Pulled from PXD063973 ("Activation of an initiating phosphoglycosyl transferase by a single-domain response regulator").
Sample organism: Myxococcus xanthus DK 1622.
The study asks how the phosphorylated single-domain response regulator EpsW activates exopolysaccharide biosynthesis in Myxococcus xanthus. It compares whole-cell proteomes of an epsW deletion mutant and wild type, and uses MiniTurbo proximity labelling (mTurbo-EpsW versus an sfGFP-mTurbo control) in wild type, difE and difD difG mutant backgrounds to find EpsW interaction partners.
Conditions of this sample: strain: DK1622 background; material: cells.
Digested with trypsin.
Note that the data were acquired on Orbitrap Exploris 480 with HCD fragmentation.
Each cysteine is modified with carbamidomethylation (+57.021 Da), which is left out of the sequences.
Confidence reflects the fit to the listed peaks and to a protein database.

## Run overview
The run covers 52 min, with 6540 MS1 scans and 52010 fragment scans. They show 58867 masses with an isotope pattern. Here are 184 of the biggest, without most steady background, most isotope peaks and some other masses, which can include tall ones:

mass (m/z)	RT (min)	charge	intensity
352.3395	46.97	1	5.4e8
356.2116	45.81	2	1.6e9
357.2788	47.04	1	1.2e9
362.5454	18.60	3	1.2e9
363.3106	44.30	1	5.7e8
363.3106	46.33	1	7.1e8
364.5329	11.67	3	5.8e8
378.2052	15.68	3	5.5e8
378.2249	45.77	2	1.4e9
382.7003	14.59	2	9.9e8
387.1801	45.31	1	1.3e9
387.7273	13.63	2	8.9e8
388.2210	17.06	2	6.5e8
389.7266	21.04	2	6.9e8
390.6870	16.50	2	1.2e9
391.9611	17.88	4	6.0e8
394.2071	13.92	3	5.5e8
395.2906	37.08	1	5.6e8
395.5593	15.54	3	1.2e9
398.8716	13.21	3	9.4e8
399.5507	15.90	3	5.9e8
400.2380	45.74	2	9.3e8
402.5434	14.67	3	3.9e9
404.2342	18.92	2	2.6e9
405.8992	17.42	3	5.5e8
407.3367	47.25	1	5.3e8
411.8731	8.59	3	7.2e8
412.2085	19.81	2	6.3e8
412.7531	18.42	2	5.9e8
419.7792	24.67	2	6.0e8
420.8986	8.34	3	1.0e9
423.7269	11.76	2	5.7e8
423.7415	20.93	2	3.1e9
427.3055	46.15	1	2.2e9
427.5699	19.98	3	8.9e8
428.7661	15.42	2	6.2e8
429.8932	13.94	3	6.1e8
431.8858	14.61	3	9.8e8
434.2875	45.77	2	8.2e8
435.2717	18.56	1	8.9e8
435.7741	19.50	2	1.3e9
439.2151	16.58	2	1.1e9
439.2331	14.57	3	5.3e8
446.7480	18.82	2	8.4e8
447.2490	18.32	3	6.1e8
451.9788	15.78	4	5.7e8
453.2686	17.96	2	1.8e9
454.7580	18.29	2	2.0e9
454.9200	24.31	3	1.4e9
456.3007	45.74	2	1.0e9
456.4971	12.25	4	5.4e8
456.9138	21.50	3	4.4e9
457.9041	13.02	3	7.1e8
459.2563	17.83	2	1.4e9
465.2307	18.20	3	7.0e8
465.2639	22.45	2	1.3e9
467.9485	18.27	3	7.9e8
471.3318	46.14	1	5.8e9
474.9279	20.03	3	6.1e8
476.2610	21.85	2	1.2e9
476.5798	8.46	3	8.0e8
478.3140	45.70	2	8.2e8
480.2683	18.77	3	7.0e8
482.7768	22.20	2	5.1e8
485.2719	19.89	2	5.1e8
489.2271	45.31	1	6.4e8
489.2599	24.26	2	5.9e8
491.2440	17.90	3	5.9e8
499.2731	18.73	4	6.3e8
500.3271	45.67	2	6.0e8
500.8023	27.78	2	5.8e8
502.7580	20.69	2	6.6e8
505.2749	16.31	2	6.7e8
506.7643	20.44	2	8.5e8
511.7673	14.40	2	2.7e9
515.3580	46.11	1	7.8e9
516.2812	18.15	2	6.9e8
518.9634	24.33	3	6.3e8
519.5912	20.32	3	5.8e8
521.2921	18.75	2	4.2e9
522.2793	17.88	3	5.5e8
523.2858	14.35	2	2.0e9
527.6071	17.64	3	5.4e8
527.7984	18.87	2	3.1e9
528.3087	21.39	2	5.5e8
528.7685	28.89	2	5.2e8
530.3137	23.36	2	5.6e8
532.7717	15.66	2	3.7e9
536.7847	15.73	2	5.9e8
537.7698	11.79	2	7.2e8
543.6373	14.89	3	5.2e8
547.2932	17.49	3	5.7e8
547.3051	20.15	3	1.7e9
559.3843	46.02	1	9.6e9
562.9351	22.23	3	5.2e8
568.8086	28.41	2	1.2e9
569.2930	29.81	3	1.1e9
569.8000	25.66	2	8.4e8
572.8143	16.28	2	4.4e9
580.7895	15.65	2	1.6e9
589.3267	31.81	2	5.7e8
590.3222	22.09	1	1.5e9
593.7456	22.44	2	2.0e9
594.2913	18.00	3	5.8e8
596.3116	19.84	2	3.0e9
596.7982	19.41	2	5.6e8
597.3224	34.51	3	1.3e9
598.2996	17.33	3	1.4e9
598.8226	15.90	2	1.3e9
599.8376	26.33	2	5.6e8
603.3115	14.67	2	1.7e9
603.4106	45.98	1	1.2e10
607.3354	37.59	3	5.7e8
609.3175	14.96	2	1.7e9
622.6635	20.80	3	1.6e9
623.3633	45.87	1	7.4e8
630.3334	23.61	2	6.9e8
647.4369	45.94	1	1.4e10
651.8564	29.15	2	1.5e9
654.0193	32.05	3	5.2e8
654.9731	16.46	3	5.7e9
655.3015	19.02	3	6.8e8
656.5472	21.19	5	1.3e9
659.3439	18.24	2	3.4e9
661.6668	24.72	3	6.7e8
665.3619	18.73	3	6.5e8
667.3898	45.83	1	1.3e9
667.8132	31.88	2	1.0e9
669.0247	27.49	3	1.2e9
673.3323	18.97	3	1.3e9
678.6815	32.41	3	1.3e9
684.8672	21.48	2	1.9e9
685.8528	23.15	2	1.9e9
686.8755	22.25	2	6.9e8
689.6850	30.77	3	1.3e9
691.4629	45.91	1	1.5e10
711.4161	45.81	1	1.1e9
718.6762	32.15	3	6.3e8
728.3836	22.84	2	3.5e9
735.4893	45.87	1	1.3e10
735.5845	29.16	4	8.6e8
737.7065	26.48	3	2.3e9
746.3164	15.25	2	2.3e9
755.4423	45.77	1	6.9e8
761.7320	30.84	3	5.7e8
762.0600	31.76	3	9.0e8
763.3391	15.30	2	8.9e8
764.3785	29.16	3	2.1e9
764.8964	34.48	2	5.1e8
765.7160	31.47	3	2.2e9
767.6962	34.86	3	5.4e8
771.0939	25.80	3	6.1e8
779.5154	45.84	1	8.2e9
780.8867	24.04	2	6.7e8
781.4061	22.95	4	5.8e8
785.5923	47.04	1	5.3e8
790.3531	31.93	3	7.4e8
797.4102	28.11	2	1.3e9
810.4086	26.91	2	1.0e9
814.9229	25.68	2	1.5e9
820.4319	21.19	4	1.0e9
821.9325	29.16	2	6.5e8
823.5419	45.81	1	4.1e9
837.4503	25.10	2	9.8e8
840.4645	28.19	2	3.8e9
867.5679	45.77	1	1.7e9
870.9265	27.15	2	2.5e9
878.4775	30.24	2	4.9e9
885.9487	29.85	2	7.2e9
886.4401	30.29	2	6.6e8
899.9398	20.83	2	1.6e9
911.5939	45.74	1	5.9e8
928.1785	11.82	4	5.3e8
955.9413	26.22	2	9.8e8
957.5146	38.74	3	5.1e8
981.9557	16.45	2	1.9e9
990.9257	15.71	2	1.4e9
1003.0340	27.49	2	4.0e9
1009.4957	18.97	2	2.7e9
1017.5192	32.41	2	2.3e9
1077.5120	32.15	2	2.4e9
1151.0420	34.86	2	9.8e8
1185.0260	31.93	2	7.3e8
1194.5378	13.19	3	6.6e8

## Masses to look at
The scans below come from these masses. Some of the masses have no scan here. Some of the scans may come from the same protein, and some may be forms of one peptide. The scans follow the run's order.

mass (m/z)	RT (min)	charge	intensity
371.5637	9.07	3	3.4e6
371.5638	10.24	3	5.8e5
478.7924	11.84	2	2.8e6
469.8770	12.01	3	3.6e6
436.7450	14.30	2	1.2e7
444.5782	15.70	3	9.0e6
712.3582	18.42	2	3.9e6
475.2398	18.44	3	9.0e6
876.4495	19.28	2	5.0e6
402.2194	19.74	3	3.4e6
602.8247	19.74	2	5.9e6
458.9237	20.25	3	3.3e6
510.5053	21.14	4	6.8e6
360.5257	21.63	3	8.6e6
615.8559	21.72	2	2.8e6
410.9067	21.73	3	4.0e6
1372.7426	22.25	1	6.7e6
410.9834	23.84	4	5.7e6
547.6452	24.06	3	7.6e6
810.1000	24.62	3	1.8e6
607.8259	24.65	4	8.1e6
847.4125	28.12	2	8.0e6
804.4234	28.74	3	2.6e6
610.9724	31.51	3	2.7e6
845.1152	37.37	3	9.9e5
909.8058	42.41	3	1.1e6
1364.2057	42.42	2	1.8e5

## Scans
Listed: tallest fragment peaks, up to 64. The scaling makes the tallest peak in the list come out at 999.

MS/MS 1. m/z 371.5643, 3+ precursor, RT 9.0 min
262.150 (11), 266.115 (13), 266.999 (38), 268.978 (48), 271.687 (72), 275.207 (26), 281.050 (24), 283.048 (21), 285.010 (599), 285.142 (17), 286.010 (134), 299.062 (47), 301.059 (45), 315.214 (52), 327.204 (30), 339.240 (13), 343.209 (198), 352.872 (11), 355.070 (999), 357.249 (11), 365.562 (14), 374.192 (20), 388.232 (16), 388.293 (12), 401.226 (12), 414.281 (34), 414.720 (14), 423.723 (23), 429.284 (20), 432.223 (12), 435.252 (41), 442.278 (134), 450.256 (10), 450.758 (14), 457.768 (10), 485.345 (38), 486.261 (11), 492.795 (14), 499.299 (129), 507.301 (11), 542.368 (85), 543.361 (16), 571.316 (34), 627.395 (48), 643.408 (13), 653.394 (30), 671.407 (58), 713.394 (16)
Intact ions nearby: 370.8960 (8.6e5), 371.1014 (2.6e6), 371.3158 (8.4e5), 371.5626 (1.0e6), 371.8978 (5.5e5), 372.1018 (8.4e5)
Top hit: RSVVEGPLKK
Confidence: very high, 99%
Competing matches: nothing close
Explained peaks: 271.687 -> y5++; 275.207 -> y2; 315.214 -> a3; 327.204 -> y6-H2O++; 339.240 -> internal-PLK; 343.209 -> b3; 365.562 -> p-H2O+++; 388.293 -> y3; 414.281 -> a4; 442.278 -> b4; 485.345 -> y4; 542.368 -> y5; 571.316 -> b5; 653.394 -> y6-H2O; 671.407 -> y6

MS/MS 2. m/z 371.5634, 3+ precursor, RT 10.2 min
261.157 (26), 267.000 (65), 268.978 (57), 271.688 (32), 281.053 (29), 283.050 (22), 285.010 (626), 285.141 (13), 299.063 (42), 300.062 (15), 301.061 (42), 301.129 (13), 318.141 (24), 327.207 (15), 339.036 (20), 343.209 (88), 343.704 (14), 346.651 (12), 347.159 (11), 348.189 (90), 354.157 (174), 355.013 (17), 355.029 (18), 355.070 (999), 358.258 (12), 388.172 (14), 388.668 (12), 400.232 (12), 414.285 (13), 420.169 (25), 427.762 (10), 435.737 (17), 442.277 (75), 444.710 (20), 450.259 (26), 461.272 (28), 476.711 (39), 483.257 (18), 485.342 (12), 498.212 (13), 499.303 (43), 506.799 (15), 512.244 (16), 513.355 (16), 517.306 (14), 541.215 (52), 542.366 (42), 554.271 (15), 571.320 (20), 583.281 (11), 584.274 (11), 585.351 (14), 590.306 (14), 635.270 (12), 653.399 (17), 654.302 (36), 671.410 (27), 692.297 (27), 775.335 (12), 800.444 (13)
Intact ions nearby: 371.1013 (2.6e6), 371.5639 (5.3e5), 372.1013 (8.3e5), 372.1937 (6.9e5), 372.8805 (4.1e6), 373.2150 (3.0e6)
The same precursor as scan 1. Shared peaks include scan 1's b3, b4, b5, y4, y5, y5++ and y6.
Top hit: RSVVEGPLKK
Confidence: high, 90%
Competing matches: nothing close
Explained peaks: 271.688 -> y5++; 343.209 -> b3; 414.285 -> a4; 442.277 -> b4; 485.342 -> y4; 542.366 -> y5; 571.320 -> b5; 653.399 -> y6-H2O; 671.410 -> y6
Another precursor seems to contribute: M[Oxidation]GHAGAIISGGK (3+), giving 261.157 -> y3; 348.189 -> y4; 461.272 -> y5; 541.215 -> b6; 654.302 -> b7

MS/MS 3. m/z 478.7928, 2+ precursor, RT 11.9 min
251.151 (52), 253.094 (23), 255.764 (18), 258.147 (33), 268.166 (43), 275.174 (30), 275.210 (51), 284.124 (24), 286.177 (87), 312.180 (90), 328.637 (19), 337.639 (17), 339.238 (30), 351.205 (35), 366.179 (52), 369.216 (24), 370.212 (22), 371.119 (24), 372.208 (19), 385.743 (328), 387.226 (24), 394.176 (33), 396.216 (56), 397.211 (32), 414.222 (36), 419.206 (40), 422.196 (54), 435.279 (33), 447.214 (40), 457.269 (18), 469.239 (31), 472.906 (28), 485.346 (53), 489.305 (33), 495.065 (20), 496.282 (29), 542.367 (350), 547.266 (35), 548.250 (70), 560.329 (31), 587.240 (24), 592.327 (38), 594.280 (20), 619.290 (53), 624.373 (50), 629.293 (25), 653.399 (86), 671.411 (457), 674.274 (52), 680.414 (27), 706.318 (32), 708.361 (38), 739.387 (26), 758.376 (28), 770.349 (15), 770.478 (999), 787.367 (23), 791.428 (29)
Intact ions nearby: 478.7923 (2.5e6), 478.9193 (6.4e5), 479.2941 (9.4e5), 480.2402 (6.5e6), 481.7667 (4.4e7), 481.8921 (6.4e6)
Relative to scan 2, the neutral mass is about 156.10 Da lighter. The peaks in common include that scan's y4, y5 and y6. Shifted by that mass: that scan's b4 to 286.177 (b3 here).
Top hit: SVVEGPLKK
Confidence: very high, 99%
Competing matches: nothing close
Explained peaks: 268.166 -> b3-H2O; 275.210 -> y2; 284.124 -> internal-EGP; 286.177 -> b3; 339.238 -> internal-PLK; 385.743 -> y7++; 397.211 -> b4-H2O; 435.279 -> y8++; 485.346 -> y4; 542.367 -> y5; 653.399 -> y6-H2O; 671.411 -> y6; 770.478 -> y7

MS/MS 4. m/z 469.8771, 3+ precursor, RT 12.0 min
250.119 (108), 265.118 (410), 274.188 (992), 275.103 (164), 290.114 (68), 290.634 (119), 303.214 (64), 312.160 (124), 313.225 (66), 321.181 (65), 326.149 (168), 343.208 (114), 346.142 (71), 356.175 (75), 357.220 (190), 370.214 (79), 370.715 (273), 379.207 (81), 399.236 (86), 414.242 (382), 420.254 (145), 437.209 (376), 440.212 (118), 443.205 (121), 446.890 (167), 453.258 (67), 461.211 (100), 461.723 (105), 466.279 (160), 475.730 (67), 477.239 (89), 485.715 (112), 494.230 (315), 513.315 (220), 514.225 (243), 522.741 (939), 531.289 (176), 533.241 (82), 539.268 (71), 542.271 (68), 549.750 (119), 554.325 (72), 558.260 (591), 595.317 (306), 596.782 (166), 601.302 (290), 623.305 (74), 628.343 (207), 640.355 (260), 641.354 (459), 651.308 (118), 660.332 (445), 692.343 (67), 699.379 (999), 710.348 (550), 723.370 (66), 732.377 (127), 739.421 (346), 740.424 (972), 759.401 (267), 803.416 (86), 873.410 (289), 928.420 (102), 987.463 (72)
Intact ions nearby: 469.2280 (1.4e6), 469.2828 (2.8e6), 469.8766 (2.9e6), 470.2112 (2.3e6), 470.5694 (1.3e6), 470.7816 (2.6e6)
Top hit: EYAGNYDEYKR
Confidence: very high, 99%
Competing matches: nothing close
Explained peaks: 265.118 -> a2; 275.103 -> b2-H2O; 303.214 -> y2; 346.142 -> b3-H2O; 437.209 -> y6++; 466.279 -> y3; 485.715 -> y7-NH3++; 494.230 -> y7++; 514.225 -> y8-NH3++; 522.741 -> y8++; 549.750 -> y9-NH3++; 558.260 -> y9++; 595.317 -> y4; 692.343 -> y5-H2O; 710.348 -> y5; 873.410 -> y6
Another precursor seems to contribute: AHFTGHVEAADVR (3+), giving 274.188 -> y2; 356.175 -> b3; 531.289 -> y5; 660.332 -> y6; 759.401 -> y7

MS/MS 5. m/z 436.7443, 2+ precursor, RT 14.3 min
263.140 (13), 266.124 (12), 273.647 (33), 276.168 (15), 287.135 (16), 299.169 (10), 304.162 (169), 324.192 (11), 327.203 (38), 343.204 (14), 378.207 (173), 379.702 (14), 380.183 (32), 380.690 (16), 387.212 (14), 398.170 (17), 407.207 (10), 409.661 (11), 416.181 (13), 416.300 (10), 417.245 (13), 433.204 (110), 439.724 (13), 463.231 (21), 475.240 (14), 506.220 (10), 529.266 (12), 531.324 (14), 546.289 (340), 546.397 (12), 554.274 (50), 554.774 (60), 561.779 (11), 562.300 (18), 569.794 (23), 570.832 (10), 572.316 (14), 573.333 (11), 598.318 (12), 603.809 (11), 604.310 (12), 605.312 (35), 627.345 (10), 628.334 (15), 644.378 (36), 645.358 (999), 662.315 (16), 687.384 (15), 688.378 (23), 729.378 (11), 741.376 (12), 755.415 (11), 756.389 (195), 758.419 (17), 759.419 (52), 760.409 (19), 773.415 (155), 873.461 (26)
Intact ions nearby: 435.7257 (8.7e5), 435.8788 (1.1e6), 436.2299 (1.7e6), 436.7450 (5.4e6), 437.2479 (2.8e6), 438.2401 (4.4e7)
Top hit: VQVLEER
Confidence: very high, 99%
Competing matches: nothing close
Explained peaks: 273.647 -> y4++; 287.135 -> y2-NH3; 304.162 -> y2; 327.203 -> b3; 378.207 -> y6-H2O++; 387.212 -> y6++; 416.181 -> y3-NH3; 433.204 -> y3; 529.266 -> y4-NH3; 546.289 -> y4; 627.345 -> y5-H2O; 628.334 -> y5-NH3; 645.358 -> y5; 756.389 -> y6-NH3; 773.415 -> y6

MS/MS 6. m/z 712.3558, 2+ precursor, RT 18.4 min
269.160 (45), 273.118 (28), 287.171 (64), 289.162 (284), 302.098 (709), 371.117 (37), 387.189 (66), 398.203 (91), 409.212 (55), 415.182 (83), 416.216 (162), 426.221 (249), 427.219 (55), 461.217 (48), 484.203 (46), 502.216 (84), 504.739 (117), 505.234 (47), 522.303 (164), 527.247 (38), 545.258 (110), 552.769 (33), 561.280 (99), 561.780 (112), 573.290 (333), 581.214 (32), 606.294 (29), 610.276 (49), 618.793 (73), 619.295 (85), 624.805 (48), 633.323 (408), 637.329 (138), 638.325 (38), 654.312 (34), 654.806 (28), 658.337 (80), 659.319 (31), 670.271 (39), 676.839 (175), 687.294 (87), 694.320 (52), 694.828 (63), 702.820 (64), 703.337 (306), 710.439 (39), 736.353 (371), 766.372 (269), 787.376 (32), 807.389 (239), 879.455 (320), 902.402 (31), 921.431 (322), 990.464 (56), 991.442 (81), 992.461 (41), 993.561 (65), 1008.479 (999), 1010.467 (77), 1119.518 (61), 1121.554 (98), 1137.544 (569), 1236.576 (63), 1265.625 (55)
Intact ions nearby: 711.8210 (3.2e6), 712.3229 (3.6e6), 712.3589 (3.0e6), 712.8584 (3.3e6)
Top hit: ASKEELEDLYAR
Confidence: very high, 99%
Competing matches: nothing close
Explained peaks: 269.160 -> b3-H2O; 287.171 -> b3; 387.189 -> internal-KEE; 398.203 -> b4-H2O; 409.212 -> y3; 416.216 -> b4; 522.303 -> y4; 527.247 -> b5-H2O; 545.258 -> b5; 624.805 -> y10-NH3++; 633.323 -> y10++; 637.329 -> y5; 658.337 -> b6; 676.839 -> y11++; 766.372 -> y6; 787.376 -> b7; 879.455 -> y7; 902.402 -> b8; 1119.518 -> y9-H2O; 1137.544 -> y9; 1265.625 -> y10
Another precursor seems to contribute: DADLSNAYFHGGR (2+), giving 289.162 -> y3; 302.098 -> b3; 415.182 -> b4; 426.221 -> y4; 502.216 -> b5; 573.290 -> y5; 687.294 -> b7; 736.353 -> y6; 807.389 -> y7; 921.431 -> y8; 1121.554 -> y10; 1236.576 -> y11

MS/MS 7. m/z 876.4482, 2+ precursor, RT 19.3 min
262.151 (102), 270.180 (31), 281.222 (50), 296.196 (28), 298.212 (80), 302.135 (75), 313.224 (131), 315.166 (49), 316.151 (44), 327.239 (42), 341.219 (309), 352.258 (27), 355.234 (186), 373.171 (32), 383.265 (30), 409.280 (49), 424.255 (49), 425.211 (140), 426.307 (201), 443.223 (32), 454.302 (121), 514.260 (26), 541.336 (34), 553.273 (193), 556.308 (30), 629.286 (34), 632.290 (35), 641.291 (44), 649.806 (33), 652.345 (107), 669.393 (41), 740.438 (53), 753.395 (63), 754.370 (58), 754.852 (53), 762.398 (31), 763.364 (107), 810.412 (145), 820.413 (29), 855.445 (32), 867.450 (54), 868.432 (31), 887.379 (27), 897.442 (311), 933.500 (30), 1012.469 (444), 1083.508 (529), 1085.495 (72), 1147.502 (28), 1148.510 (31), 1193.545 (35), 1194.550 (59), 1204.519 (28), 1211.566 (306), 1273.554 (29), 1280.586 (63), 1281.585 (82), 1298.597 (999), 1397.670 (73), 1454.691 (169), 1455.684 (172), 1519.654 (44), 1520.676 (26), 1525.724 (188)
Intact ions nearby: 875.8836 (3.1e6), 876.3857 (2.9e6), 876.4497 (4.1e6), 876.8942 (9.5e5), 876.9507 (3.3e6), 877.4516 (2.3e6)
Top hit: ILAGVSQADSGTVQYSR
Confidence: very high, 99%
Competing matches: nothing close
Explained peaks: 262.151 -> y2; 298.212 -> b3; 315.166 -> internal-VSQ; 327.239 -> a4; 341.219 -> internal-LAGV; 355.234 -> b4; 425.211 -> y3; 426.307 -> a5; 454.302 -> b5; 541.336 -> b6; 553.273 -> y4; 641.291 -> y12-NH3++; 649.806 -> y12++; 652.345 -> y5; 669.393 -> b7; 753.395 -> y6; 754.852 -> y15-NH3++; 763.364 -> y15++; 810.412 -> y7; 867.450 -> p-H2O++; 897.442 -> y8; 1012.469 -> y9; 1083.508 -> y10; 1193.545 -> y11-H2O; 1211.566 -> y11; 1280.586 -> y12-H2O; 1281.585 -> y12-H2O iso1; 1298.597 -> y12; 1397.670 -> y13; 1454.691 -> y14; 1455.684 -> y14 iso1; 1525.724 -> y15

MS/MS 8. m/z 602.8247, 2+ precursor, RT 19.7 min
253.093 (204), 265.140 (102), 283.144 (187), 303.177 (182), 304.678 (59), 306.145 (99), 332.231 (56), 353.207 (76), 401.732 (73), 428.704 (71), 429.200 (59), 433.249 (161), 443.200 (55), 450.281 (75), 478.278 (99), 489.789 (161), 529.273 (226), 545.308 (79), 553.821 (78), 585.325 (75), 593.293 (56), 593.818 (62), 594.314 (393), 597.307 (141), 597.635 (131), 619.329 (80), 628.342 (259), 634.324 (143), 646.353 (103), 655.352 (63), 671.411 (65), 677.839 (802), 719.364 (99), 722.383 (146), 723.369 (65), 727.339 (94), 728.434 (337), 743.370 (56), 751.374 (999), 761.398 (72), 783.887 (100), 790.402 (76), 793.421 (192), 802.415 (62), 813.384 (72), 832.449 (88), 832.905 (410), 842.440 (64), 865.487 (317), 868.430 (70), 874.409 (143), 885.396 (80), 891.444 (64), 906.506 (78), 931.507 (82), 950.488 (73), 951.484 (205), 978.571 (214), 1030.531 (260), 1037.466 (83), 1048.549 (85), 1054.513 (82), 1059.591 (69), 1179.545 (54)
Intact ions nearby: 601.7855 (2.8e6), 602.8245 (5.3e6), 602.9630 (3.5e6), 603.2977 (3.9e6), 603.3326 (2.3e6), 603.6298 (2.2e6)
Top hit: RAELQGFIDR
Confidence: high, 90%
Competing matches: nothing close
Explained peaks: 593.818 -> p-H2O++; 594.314 -> p-NH3++; 655.352 -> b6; 802.415 -> b7; 1030.531 -> b9; 1048.549 -> y9
Another precursor seems to contribute: AAYFSGRPDVDVPEQR (3+), giving 303.177 -> y2; 306.145 -> b3; 529.273 -> y4; 628.342 -> y5; 743.370 -> y6; 842.440 -> y7; 1054.513 -> y9; 1179.545 -> b11

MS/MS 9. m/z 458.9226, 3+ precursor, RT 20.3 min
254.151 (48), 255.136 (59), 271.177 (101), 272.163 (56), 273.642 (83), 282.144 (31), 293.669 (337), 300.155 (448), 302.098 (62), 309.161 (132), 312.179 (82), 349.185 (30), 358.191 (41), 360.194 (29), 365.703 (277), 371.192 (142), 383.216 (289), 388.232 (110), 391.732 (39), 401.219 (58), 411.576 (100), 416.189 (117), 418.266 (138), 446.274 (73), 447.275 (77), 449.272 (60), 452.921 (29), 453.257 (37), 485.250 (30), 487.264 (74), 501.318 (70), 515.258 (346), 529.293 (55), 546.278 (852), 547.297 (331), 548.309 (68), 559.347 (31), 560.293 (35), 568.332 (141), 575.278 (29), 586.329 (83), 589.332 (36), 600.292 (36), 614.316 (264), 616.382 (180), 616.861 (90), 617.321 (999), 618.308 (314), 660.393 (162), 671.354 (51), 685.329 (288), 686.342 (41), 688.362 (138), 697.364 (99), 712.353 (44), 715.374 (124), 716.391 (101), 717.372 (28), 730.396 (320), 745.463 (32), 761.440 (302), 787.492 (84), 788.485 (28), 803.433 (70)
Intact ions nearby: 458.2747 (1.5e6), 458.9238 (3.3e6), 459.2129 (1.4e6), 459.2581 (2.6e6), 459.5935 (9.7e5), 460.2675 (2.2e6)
Top hit: SGRDVVTLEGITK
Confidence: high, 90%
Competing matches: nothing close
Explained peaks: 349.185 -> b7-H2O++; 358.191 -> b7++; 416.189 -> b4; 418.266 -> y4; 452.921 -> p-H2O+++; 453.257 -> p-H2O+++ iso1; 487.264 -> a5; 515.258 -> b5; 529.293 -> y5-H2O; 660.393 -> y6; 697.364 -> b7-H2O; 715.374 -> b7; 761.440 -> y7

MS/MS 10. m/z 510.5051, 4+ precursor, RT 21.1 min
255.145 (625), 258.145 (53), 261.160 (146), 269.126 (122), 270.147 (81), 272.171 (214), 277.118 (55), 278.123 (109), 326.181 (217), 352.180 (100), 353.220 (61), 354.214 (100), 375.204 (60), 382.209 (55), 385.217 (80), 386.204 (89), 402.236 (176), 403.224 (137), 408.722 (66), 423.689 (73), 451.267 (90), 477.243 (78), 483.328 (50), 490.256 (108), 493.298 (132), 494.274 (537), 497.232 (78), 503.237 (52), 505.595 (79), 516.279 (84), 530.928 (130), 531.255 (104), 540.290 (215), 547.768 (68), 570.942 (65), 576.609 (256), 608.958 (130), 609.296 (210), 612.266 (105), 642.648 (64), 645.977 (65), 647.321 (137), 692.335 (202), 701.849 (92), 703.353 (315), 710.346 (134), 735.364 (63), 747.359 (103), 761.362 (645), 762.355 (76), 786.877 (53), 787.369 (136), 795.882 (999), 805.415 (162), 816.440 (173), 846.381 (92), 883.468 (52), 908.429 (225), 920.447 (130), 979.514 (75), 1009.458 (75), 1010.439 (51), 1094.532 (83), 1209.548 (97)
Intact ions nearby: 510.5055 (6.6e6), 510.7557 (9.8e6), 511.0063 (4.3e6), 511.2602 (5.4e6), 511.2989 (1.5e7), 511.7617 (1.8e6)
Top hit: LTPHPGNLDDYLYHQQK
Confidence: very high, 99%
Competing matches: nothing close
Explained peaks: 258.145 -> y2-NH3; 269.126 -> internal-PGN; 352.180 -> y5++; 382.209 -> internal-PGNL; 386.204 -> y3-NH3; 403.224 -> y3; 408.722 -> y6++; 490.256 -> y7++; 503.237 -> internal-PHPGN; 530.928 -> y13+++; 540.290 -> y4; 547.768 -> y8++; 576.609 -> y14+++; 608.958 -> y15+++; 609.296 -> y15+++ iso1; 612.266 -> internal-PGNLDD; 642.648 -> y16+++; 703.353 -> y5; 747.359 -> y12++; 786.877 -> y13-H2O++; 787.369 -> y13-NH3++; 795.882 -> y13++; 816.440 -> y6; 979.514 -> y7; 1094.532 -> y8; 1209.548 -> y9

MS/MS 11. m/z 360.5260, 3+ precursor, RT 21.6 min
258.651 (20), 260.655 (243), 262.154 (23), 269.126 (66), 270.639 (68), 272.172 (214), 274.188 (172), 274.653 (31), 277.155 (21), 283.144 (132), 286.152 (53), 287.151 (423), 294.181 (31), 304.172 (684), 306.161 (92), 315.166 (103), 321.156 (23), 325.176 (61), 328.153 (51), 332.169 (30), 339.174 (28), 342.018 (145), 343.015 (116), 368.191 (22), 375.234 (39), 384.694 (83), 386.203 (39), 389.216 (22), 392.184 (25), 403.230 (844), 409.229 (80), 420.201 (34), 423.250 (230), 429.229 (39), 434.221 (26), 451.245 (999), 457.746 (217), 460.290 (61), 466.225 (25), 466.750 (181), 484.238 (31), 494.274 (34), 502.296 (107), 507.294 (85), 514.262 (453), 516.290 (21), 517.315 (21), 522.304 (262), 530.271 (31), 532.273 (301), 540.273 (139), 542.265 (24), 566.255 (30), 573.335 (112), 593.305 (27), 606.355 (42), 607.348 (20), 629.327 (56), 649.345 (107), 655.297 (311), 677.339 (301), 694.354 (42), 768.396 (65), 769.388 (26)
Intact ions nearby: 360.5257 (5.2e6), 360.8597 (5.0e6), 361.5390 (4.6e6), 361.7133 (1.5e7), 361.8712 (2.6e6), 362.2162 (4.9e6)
Top hit: FRFPEVER
Confidence: very high, 99%
Competing matches: nothing close
Explained peaks: 274.653 -> b4++; 286.152 -> y2-H2O; 287.151 -> b2-NH3; 306.161 -> y5-H2O++; 315.166 -> y5++; 339.174 -> b5++; 386.203 -> y3-NH3; 403.230 -> y3; 423.250 -> a3; 434.221 -> b3-NH3; 451.245 -> b3; 457.746 -> y7-H2O++; 466.750 -> y7++; 514.262 -> y4-H2O; 530.271 -> internal-RFPE; 532.273 -> y4; 629.327 -> y5; 649.345 -> a5; 677.339 -> b5

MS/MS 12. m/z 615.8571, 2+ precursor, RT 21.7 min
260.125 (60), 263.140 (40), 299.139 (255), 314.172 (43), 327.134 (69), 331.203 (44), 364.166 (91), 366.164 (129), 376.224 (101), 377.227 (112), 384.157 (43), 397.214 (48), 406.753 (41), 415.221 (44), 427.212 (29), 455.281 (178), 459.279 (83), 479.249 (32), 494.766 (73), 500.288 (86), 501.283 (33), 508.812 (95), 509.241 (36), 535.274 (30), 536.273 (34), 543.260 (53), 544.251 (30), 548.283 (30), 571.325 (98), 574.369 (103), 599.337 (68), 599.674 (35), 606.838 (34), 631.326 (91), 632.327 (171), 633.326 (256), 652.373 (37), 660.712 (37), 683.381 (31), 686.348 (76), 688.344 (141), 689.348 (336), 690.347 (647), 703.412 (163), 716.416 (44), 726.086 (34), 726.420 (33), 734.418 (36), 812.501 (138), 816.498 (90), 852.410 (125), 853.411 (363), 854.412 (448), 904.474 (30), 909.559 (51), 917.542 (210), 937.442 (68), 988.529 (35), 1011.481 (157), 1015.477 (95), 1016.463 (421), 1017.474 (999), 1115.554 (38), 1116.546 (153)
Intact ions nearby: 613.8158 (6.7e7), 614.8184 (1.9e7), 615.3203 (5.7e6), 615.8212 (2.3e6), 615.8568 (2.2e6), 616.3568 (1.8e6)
Top hit: DVVTLEGITKR
Confidence: high, 90%
Competing matches: nothing close
Explained peaks: 314.172 -> b3; 397.214 -> b4-H2O; 415.221 -> b4; 459.279 -> y8++; 508.812 -> y9++; 574.369 -> y5; 703.412 -> y6; 816.498 -> y7; 917.542 -> y8

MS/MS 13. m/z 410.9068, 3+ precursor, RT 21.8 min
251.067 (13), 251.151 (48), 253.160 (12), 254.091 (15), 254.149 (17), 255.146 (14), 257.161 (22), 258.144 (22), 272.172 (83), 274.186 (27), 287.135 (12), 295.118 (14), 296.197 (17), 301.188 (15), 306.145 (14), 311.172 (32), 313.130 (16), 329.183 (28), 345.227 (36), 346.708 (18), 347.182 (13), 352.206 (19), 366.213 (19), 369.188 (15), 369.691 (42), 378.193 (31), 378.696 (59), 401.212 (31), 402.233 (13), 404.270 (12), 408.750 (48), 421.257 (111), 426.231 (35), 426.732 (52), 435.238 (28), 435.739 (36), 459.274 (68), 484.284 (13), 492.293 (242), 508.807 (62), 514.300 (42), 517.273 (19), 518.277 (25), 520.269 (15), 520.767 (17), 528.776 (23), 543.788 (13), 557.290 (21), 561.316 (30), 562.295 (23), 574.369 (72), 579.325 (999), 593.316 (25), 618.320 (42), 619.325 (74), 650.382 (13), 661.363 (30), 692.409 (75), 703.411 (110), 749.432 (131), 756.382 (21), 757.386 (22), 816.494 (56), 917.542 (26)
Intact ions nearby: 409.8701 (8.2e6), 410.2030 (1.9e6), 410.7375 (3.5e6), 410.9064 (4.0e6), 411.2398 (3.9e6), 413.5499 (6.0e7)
Same neutral mass as scan 12, in a different charge state and at about the same time. Shared peaks include that scan's y5, y6, y7, y8, y8++ and y9++.
Top hit: DVVTLEGITKR
Confidence: high, 90%
Competing matches: nothing close
Explained peaks: 352.206 -> y6++; 408.750 -> y7++; 459.274 -> y8++; 508.807 -> y9++; 574.369 -> y5; 703.411 -> y6; 816.494 -> y7; 917.542 -> y8
Another precursor seems to contribute: AGISAFVR (2+), giving 274.186 -> y2; 329.183 -> b4; 421.257 -> y3; 492.293 -> y4; 579.325 -> y5; 692.409 -> y6; 749.432 -> y7

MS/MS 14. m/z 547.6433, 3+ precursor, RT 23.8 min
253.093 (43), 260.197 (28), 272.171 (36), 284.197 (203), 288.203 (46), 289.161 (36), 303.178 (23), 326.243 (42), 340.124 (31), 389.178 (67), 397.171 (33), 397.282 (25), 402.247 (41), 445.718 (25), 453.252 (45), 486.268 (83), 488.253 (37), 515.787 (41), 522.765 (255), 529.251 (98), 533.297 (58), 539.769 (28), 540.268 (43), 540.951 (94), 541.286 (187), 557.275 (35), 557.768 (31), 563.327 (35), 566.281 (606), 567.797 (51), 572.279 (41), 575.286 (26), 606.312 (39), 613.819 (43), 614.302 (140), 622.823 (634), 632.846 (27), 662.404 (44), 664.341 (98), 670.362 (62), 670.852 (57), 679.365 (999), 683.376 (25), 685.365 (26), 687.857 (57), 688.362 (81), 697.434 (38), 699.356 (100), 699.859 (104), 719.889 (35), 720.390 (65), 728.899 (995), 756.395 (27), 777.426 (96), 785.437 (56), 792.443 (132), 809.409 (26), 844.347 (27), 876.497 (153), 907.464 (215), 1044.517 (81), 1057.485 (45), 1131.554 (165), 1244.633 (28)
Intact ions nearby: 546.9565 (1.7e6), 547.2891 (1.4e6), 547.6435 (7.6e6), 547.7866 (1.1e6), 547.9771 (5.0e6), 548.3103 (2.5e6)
Top hit: ALVLISHDKDFLNR
Confidence: very high, 99%
Competing matches: nothing close
Explained peaks: 253.093 -> internal-HD; 284.197 -> b3; 289.161 -> y2; 326.243 -> internal-LVL; 340.124 -> internal-SHD; 397.282 -> b4; 402.247 -> y3; 445.718 -> y7-NH3++; 486.268 -> y12+++; 522.765 -> y8++; 557.275 -> y9-H2O++; 557.768 -> y9-NH3++; 566.281 -> y9++; 613.819 -> y10-H2O++; 622.823 -> y10++; 664.341 -> y5; 670.362 -> y11-H2O++; 670.852 -> y11-NH3++; 679.365 -> y11++; 719.889 -> y12-H2O++; 720.390 -> y12-NH3++; 728.899 -> y12++; 785.437 -> y13++; 792.443 -> y6; 907.464 -> y7; 1044.517 -> y8; 1131.554 -> y9; 1244.633 -> y10

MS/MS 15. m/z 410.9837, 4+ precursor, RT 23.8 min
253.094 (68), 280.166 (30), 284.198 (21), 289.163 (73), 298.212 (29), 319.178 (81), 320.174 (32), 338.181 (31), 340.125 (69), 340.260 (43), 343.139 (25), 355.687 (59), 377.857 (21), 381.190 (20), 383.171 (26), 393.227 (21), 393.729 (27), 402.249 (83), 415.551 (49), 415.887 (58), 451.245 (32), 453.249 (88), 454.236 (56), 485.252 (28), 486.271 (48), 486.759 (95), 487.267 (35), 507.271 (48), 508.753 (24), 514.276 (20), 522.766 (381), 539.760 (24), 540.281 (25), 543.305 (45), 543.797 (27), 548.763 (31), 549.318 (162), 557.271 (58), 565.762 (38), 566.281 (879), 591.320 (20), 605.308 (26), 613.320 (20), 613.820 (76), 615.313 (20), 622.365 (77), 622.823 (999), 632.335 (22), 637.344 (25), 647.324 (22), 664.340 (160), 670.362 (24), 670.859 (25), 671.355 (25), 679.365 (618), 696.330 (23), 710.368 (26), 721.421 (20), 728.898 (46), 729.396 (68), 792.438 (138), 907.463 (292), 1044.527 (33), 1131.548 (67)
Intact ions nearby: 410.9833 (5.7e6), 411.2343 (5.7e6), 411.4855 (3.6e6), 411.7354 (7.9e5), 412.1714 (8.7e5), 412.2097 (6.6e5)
The same neutral mass as scan 14, in a different charge state and at about the same time. The peaks in common include that scan's y8, y8++, y9, y9++, y10++, y11++, y12++ and y12+++.
Top hit: ALVLISHDKDFLNR
Confidence: very high, 99%
Competing matches: nothing close
Explained peaks: 253.094 -> internal-HD; 284.198 -> b3; 289.163 -> y2; 320.174 -> internal-ISH-H2O; 338.181 -> internal-ISH; 340.125 -> internal-SHD; 377.857 -> y9+++; 381.190 -> internal-HDK; 393.227 -> y13++++; 402.249 -> y3; 415.551 -> y10+++; 415.887 -> y10+++ iso1; 453.249 -> y11+++; 454.236 -> y7++; 486.271 -> y12+++; 522.766 -> y8++; 549.318 -> y4; 557.271 -> y9-H2O++; 566.281 -> y9++; 613.820 -> y10-H2O++; 622.823 -> y10++; 647.324 -> y5-NH3; 664.340 -> y5; 670.362 -> y11-H2O++; 670.859 -> y11-NH3++; 671.355 -> y11-NH3++ iso1; 679.365 -> y11++; 728.898 -> y12++; 729.396 -> y12++ iso1; 792.438 -> y6; 907.463 -> y7; 1044.527 -> y8; 1131.548 -> y9

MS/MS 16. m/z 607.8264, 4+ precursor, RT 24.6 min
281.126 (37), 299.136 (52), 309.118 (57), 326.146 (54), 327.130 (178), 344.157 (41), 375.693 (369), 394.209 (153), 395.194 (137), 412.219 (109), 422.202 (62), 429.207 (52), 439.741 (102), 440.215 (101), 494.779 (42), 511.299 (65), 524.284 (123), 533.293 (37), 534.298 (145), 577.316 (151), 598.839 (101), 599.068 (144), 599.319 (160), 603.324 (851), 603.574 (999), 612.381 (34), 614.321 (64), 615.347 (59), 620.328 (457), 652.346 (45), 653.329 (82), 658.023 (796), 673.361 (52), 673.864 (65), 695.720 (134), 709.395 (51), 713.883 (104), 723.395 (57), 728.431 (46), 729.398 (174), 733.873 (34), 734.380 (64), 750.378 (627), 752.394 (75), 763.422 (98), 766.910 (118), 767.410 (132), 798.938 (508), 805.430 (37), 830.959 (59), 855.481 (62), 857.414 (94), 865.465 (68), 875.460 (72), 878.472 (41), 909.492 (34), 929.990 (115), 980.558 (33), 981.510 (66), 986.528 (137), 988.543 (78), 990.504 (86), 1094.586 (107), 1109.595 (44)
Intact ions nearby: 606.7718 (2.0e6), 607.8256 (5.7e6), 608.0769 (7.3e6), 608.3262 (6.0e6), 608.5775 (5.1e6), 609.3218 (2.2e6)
Top hit: QNTIIEEVRPLAADKPESYVR
Confidence: very high, 99%
Competing matches: nothing close
Explained peaks: 326.146 -> b3-H2O; 327.130 -> b3-NH3; 344.157 -> b3; 375.693 -> y6++; 412.219 -> internal-ADKP; 439.741 -> y7++; 440.215 -> b4-NH3; 524.284 -> y4; 533.293 -> b9-H2O++; 534.298 -> y14+++; 577.316 -> y15+++; 603.324 -> p-H2O++++; 603.574 -> p-NH3++++; 620.328 -> y16+++; 653.329 -> y5; 658.023 -> y17+++; 673.361 -> y12++; 673.864 -> y12++ iso1; 695.720 -> y18+++; 709.395 -> b13-H2O++; 729.398 -> y19+++; 750.378 -> y6; 766.910 -> b14-H2O++; 767.410 -> y20+++; 830.959 -> b15-H2O++; 865.465 -> y15++; 878.472 -> y7; 929.990 -> y16++; 986.528 -> y17++

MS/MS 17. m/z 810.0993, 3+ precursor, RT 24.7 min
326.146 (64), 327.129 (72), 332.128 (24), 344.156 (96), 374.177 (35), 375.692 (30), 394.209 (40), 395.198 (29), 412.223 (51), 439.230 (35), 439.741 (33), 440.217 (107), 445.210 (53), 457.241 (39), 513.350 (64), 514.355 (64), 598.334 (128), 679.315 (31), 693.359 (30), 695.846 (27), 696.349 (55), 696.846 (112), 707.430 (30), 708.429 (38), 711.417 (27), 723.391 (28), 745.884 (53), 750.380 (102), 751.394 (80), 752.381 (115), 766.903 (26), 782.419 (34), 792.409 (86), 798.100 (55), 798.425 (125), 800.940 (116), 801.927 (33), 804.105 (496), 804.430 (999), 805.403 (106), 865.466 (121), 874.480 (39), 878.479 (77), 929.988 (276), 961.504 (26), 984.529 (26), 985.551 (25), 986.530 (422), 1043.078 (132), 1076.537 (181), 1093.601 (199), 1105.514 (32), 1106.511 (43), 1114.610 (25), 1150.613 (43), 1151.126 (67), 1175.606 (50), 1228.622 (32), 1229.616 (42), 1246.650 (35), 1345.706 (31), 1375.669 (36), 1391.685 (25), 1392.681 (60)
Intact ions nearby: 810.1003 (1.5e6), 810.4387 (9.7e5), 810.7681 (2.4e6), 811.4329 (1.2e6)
The same neutral mass as scan 16, in a different charge state and at about the same time. The peaks in common include scan 16's b3, y6, y6++, y7, y7++, y15++, y16++ and y17++.
Top hit: QNTIIEEVRPLAADKPESYVR
Confidence: very high, 99%
Competing matches: nothing close
Explained peaks: 326.146 -> b3-H2O; 327.129 -> b3-NH3; 344.156 -> b3; 375.692 -> y6++; 439.230 -> b4-H2O; 439.741 -> y7++; 440.217 -> b4-NH3; 457.241 -> b4; 750.380 -> y6; 766.903 -> b14-H2O++; 800.940 -> y14++; 804.105 -> p-H2O+++; 804.430 -> p-NH3+++; 865.466 -> y15++; 878.479 -> y7; 929.988 -> y16++; 986.530 -> y17++; 1043.078 -> y18++; 1093.601 -> y19++; 1150.613 -> y20++; 1345.706 -> y12

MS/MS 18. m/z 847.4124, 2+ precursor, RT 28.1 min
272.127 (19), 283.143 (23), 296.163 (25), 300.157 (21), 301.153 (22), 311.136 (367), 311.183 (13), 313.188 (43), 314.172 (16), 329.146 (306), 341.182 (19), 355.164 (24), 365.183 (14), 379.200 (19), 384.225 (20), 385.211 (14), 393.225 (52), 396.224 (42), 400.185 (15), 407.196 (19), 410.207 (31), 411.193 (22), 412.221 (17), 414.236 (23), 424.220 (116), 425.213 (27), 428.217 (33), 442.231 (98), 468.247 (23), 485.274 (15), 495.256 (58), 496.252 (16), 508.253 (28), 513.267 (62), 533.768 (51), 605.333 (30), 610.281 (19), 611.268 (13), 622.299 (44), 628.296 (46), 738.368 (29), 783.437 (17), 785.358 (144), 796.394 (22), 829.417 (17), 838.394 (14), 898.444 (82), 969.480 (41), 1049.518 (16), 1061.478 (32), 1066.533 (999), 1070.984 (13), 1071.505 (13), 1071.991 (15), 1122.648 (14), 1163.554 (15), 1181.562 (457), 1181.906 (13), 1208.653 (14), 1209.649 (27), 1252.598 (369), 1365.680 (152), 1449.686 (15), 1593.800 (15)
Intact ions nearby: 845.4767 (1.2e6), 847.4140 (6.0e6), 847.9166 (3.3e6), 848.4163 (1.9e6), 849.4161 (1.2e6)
Top hit: EAQLADPALYNDFAR
Confidence: very high, 99%
Competing matches: nothing close
Explained peaks: 300.157 -> internal-LAD; 301.153 -> a3; 311.136 -> b3-H2O; 313.188 -> internal-AQL; 329.146 -> b3; 355.164 -> internal-ADPA; 384.225 -> internal-AQLA; 393.225 -> y3; 414.236 -> a4; 424.220 -> b4-H2O; 428.217 -> internal-QLAD; 442.231 -> b4; 485.274 -> a5; 495.256 -> b5-H2O; 508.253 -> y4; 513.267 -> b5; 533.768 -> y9++; 610.281 -> b6-H2O; 611.268 -> b6-NH3; 622.299 -> y5; 628.296 -> b6; 738.368 -> y13-H2O++; 785.358 -> y6; 898.444 -> y7; 969.480 -> y8; 1066.533 -> y9; 1163.554 -> y10-H2O; 1181.562 -> y10; 1252.598 -> y11; 1365.680 -> y12

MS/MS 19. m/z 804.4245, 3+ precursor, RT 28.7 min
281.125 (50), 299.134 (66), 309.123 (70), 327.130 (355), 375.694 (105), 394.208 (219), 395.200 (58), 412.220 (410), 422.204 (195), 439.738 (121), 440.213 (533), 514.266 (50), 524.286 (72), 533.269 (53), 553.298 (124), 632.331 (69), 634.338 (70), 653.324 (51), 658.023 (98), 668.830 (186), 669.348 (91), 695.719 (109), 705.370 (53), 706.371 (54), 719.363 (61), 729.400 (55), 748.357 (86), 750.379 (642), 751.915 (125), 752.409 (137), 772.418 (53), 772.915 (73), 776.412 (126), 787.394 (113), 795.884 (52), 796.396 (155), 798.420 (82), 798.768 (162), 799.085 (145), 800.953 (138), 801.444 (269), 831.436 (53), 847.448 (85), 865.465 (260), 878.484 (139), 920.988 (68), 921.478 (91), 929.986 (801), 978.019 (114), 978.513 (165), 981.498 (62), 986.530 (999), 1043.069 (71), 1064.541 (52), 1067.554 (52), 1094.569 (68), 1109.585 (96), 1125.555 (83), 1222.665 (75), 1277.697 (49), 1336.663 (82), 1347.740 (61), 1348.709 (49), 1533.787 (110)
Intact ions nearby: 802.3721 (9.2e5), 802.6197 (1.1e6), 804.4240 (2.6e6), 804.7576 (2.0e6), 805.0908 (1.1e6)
Compared with scan 17, the neutral mass is about 17.02 Da lighter. Shared peaks include that scan's y6++, y7, y7++, y14++, y15++, y16++, y17++ and y18++. Shifted by that mass: scan 17's b3 to 327.130, b4 to 440.213.
Top hit: [Gln->pyro-Glu]-QNTIIEEVRPLAADKPESYVR
Confidence: very high, 99%
Competing matches: nothing close
Explained peaks: 299.134 -> a3; 309.123 -> b3-H2O; 327.130 -> b3; 375.694 -> y6++; 412.220 -> a4; 422.204 -> b4-H2O; 439.738 -> y7++; 440.213 -> b4; 514.266 -> internal-EEVR; 524.286 -> y4; 553.298 -> b5; 653.324 -> y5; 695.719 -> y18+++; 729.400 -> y19+++; 750.379 -> y6; 798.420 -> p-H2O+++; 800.953 -> y14++; 831.436 -> b15++; 865.465 -> y15++; 878.484 -> y7; 920.988 -> y16-H2O++; 921.478 -> y16-NH3++; 929.986 -> y16++; 978.019 -> y17-NH3++; 978.513 -> y17-NH3++ iso1; 986.530 -> y17++; 1043.069 -> y18++; 1064.541 -> y9; 1347.740 -> b12; 1533.787 -> b14

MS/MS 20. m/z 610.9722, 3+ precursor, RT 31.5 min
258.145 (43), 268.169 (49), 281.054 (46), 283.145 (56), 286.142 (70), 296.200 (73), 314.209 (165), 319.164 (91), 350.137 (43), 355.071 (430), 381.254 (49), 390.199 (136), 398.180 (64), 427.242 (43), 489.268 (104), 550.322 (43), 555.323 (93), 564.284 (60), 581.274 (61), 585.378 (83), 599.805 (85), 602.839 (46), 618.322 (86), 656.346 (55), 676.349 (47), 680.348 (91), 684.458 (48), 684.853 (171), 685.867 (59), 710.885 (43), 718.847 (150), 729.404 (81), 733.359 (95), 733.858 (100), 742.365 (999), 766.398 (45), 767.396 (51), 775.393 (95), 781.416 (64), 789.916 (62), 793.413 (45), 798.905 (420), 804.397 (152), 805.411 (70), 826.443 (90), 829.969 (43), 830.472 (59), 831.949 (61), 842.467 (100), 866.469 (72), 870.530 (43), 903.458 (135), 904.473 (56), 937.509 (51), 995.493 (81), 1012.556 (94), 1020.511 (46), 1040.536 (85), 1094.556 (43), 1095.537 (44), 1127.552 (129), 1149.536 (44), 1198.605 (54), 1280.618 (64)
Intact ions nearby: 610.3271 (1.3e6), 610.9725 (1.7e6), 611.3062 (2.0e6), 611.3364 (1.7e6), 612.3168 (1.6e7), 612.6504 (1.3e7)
Top hit: SFIN[Deamidated]GLASHVWEVADGK
Confidence: high, 90%
Competing matches: nothing close
Explained peaks: 286.142 -> internal-IN[Deamidated]G; 319.164 -> y3; 390.199 -> y4; 489.268 -> y5; 564.284 -> y10++; 599.805 -> y11++; 618.322 -> y6; 656.346 -> y12++; 676.349 -> y13-NH3++; 684.853 -> y13++; 733.359 -> y14-H2O++; 733.858 -> y14-NH3++; 742.365 -> y14++; 789.916 -> y15-H2O++; 798.905 -> y15++; 804.397 -> y7; 903.458 -> y8; 1040.536 -> y9; 1127.552 -> y10; 1198.605 -> y11

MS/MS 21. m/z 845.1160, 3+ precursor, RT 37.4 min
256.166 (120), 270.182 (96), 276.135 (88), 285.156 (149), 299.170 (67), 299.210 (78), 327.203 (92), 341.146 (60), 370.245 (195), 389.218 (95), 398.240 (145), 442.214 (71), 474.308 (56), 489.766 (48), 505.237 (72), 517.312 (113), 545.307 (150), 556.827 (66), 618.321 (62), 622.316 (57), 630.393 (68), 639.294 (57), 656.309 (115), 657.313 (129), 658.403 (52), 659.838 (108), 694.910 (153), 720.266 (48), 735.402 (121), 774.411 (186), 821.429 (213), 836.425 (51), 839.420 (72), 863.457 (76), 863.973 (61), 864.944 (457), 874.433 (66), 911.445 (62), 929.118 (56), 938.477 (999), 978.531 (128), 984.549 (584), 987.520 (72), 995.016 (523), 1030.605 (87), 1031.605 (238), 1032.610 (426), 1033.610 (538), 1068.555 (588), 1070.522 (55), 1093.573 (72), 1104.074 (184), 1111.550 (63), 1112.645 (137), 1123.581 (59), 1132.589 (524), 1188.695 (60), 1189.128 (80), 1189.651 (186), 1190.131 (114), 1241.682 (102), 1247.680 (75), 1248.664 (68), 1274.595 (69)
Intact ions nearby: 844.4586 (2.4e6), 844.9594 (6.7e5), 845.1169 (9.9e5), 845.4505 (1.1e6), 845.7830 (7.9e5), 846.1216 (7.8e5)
Top hit: GVLGAFLFSGDEVEKPIGVLSGGER
Confidence: very high, 99%
Competing matches: nothing close
Explained peaks: 270.182 -> b3; 276.135 -> internal-GAF; 299.210 -> a4; 327.203 -> b4; 370.245 -> a5; 389.218 -> internal-LGAF; 398.240 -> b5; 505.237 -> y5; 517.312 -> a6; 545.307 -> b6; 556.827 -> y11++; 618.321 -> y6; 735.402 -> y14++; 774.411 -> y8; 821.429 -> y16++; 864.944 -> y17++; 938.477 -> y18++; 984.549 -> y10; 995.016 -> y19++; 1068.555 -> y20++; 1104.074 -> y21++; 1112.645 -> y11; 1123.581 -> y22-H2O++; 1132.589 -> y22++; 1189.128 -> y23++; 1241.682 -> y12

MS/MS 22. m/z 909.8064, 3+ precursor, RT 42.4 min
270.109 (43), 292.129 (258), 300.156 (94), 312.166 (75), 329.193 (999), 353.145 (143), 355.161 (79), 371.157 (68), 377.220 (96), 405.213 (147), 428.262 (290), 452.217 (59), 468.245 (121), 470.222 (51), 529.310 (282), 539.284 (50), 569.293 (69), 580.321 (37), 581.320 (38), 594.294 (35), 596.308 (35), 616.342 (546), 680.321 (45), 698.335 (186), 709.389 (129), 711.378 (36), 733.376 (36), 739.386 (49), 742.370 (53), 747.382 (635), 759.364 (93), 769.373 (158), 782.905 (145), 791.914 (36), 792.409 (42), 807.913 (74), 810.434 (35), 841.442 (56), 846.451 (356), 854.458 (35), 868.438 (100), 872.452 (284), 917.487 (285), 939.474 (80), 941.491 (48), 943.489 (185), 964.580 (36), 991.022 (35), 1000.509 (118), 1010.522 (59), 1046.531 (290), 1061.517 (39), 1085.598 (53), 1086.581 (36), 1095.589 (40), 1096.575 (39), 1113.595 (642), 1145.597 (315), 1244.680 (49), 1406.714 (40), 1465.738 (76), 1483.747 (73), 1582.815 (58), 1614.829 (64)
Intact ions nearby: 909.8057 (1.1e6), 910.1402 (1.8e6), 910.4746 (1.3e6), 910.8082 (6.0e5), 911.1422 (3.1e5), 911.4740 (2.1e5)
Top hit: AGYLPQEIAGLPDGTVVEAVMSTVPGR
Confidence: very high, 99%
Competing matches: nothing close
Explained peaks: 270.109 -> internal-PDG; 292.129 -> b3; 300.156 -> internal-VEA; 312.166 -> y3-NH3; 329.193 -> y3; 355.161 -> internal-PQE; 371.157 -> internal-PDGT; 377.220 -> a4; 405.213 -> b4; 428.262 -> y4; 468.245 -> internal-LPQE; 470.222 -> internal-PDGTV; 529.310 -> y5; 539.284 -> internal-PQEIA; 569.293 -> internal-PDGTVV; 596.308 -> internal-PQEIAG; 616.342 -> y6; 747.382 -> y7; 759.364 -> b7; 807.913 -> y16++; 846.451 -> y8; 872.452 -> b8; 917.487 -> y9; 943.489 -> b9; 1000.509 -> b10; 1046.531 -> y10; 1085.598 -> a11; 1095.589 -> b11-H2O; 1096.575 -> b11-NH3; 1113.595 -> b11; 1145.597 -> y11; 1465.738 -> b15-H2O; 1483.747 -> b15; 1582.815 -> b16; 1614.829 -> y16

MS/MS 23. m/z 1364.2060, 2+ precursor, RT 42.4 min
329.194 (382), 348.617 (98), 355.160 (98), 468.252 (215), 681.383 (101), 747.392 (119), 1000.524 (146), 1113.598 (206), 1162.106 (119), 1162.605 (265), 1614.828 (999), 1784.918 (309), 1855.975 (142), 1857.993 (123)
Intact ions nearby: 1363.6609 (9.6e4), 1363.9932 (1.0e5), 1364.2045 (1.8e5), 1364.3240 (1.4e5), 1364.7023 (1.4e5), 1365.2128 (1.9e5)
Same neutral mass as scan 22, at another charge and at about the same time. Shared peaks include scan 22's b10, b11, y3, y7 and y16.
Top hit: AGYLPQEIAGLPDGTVVEAVMSTVPGR
Confidence: high, 90%
Competing matches: nothing close
Explained peaks: 329.194 -> y3; 468.252 -> internal-LPQE; 747.392 -> y7; 1000.524 -> b10; 1113.598 -> b11; 1162.106 -> y23++; 1162.605 -> y23++ iso1; 1614.828 -> y16; 1784.918 -> y18; 1855.975 -> y19

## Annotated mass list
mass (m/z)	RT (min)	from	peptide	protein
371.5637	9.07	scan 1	RSVVEGPLKK	Probable ATP-binding protein YbiT (Q1D735)
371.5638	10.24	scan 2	RSVVEGPLKK	Probable ATP-binding protein YbiT (Q1D735)
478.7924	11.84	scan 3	SVVEGPLKK	Probable ATP-binding protein YbiT (Q1D735)
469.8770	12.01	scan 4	EYAGNYDEYKR	Probable ATP-binding protein YbiT (Q1D735)
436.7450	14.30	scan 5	VQVLEER	Probable ATP-binding protein YbiT (Q1D735)
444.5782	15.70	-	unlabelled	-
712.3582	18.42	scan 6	ASKEELEDLYAR	Probable ATP-binding protein YbiT (Q1D735)
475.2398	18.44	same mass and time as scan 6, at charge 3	ASKEELEDLYAR	Probable ATP-binding protein YbiT (Q1D735)
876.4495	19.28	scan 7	ILAGVSQADSGTVQYSR	Probable ATP-binding protein YbiT (Q1D735)
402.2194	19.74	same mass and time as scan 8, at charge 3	RAELQGFIDR	Probable ATP-binding protein YbiT (Q1D735)
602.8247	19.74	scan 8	RAELQGFIDR	Probable ATP-binding protein YbiT (Q1D735)
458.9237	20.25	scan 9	SGRDVVTLEGITK	Probable ATP-binding protein YbiT (Q1D735)
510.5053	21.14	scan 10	LTPHPGNLDDYLYHQQK	Probable ATP-binding protein YbiT (Q1D735)
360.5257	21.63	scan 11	FRFPEVER	Probable ATP-binding protein YbiT (Q1D735)
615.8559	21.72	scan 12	DVVTLEGITKR	Probable ATP-binding protein YbiT (Q1D735)
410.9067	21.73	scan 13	DVVTLEGITKR	Probable ATP-binding protein YbiT (Q1D735)
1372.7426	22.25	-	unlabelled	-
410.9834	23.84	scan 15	ALVLISHDKDFLNR	Probable ATP-binding protein YbiT (Q1D735)
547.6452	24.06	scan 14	ALVLISHDKDFLNR	Probable ATP-binding protein YbiT (Q1D735)
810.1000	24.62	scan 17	QNTIIEEVRPLAADKPESYVR	Probable ATP-binding protein YbiT (Q1D735)
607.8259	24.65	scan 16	QNTIIEEVRPLAADKPESYVR	Probable ATP-binding protein YbiT (Q1D735)
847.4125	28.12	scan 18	EAQLADPALYNDFAR	Probable ATP-binding protein YbiT (Q1D735)
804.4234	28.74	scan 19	[Gln->pyro-Glu]-QNTIIEEVRPLAADKPESYVR	Probable ATP-binding protein YbiT (Q1D735)
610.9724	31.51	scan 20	SFIN[Deamidated]GLASHVWEVADGK	Probable ATP-binding protein YbiT (Q1D735)
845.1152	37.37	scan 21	GVLGAFLFSGDEVEKPIGVLSGGER	Probable ATP-binding protein YbiT (Q1D735)
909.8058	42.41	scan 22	AGYLPQEIAGLPDGTVVEAVMSTVPGR	Probable ATP-binding protein YbiT (Q1D735)
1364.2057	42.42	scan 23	AGYLPQEIAGLPDGTVVEAVMSTVPGR	Probable ATP-binding protein YbiT (Q1D735)

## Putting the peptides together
- Scans 1, 2, 3, 4, 5, 6, 7, 8, 9, 10, 11, 12, 13, 14, 15, 16, 17, 18, 19, 20, 21, 22 and 23: 17 peptides of Probable ATP-binding protein YbiT (MXAN_3339, Q1D735). These scans cover residues 48-64, 68-94, 212-225, 240-250, 270-279, 303-309, 314-335, 405-450, 502-535, 577-586, 606-620 and 630-641 of its 657 residues.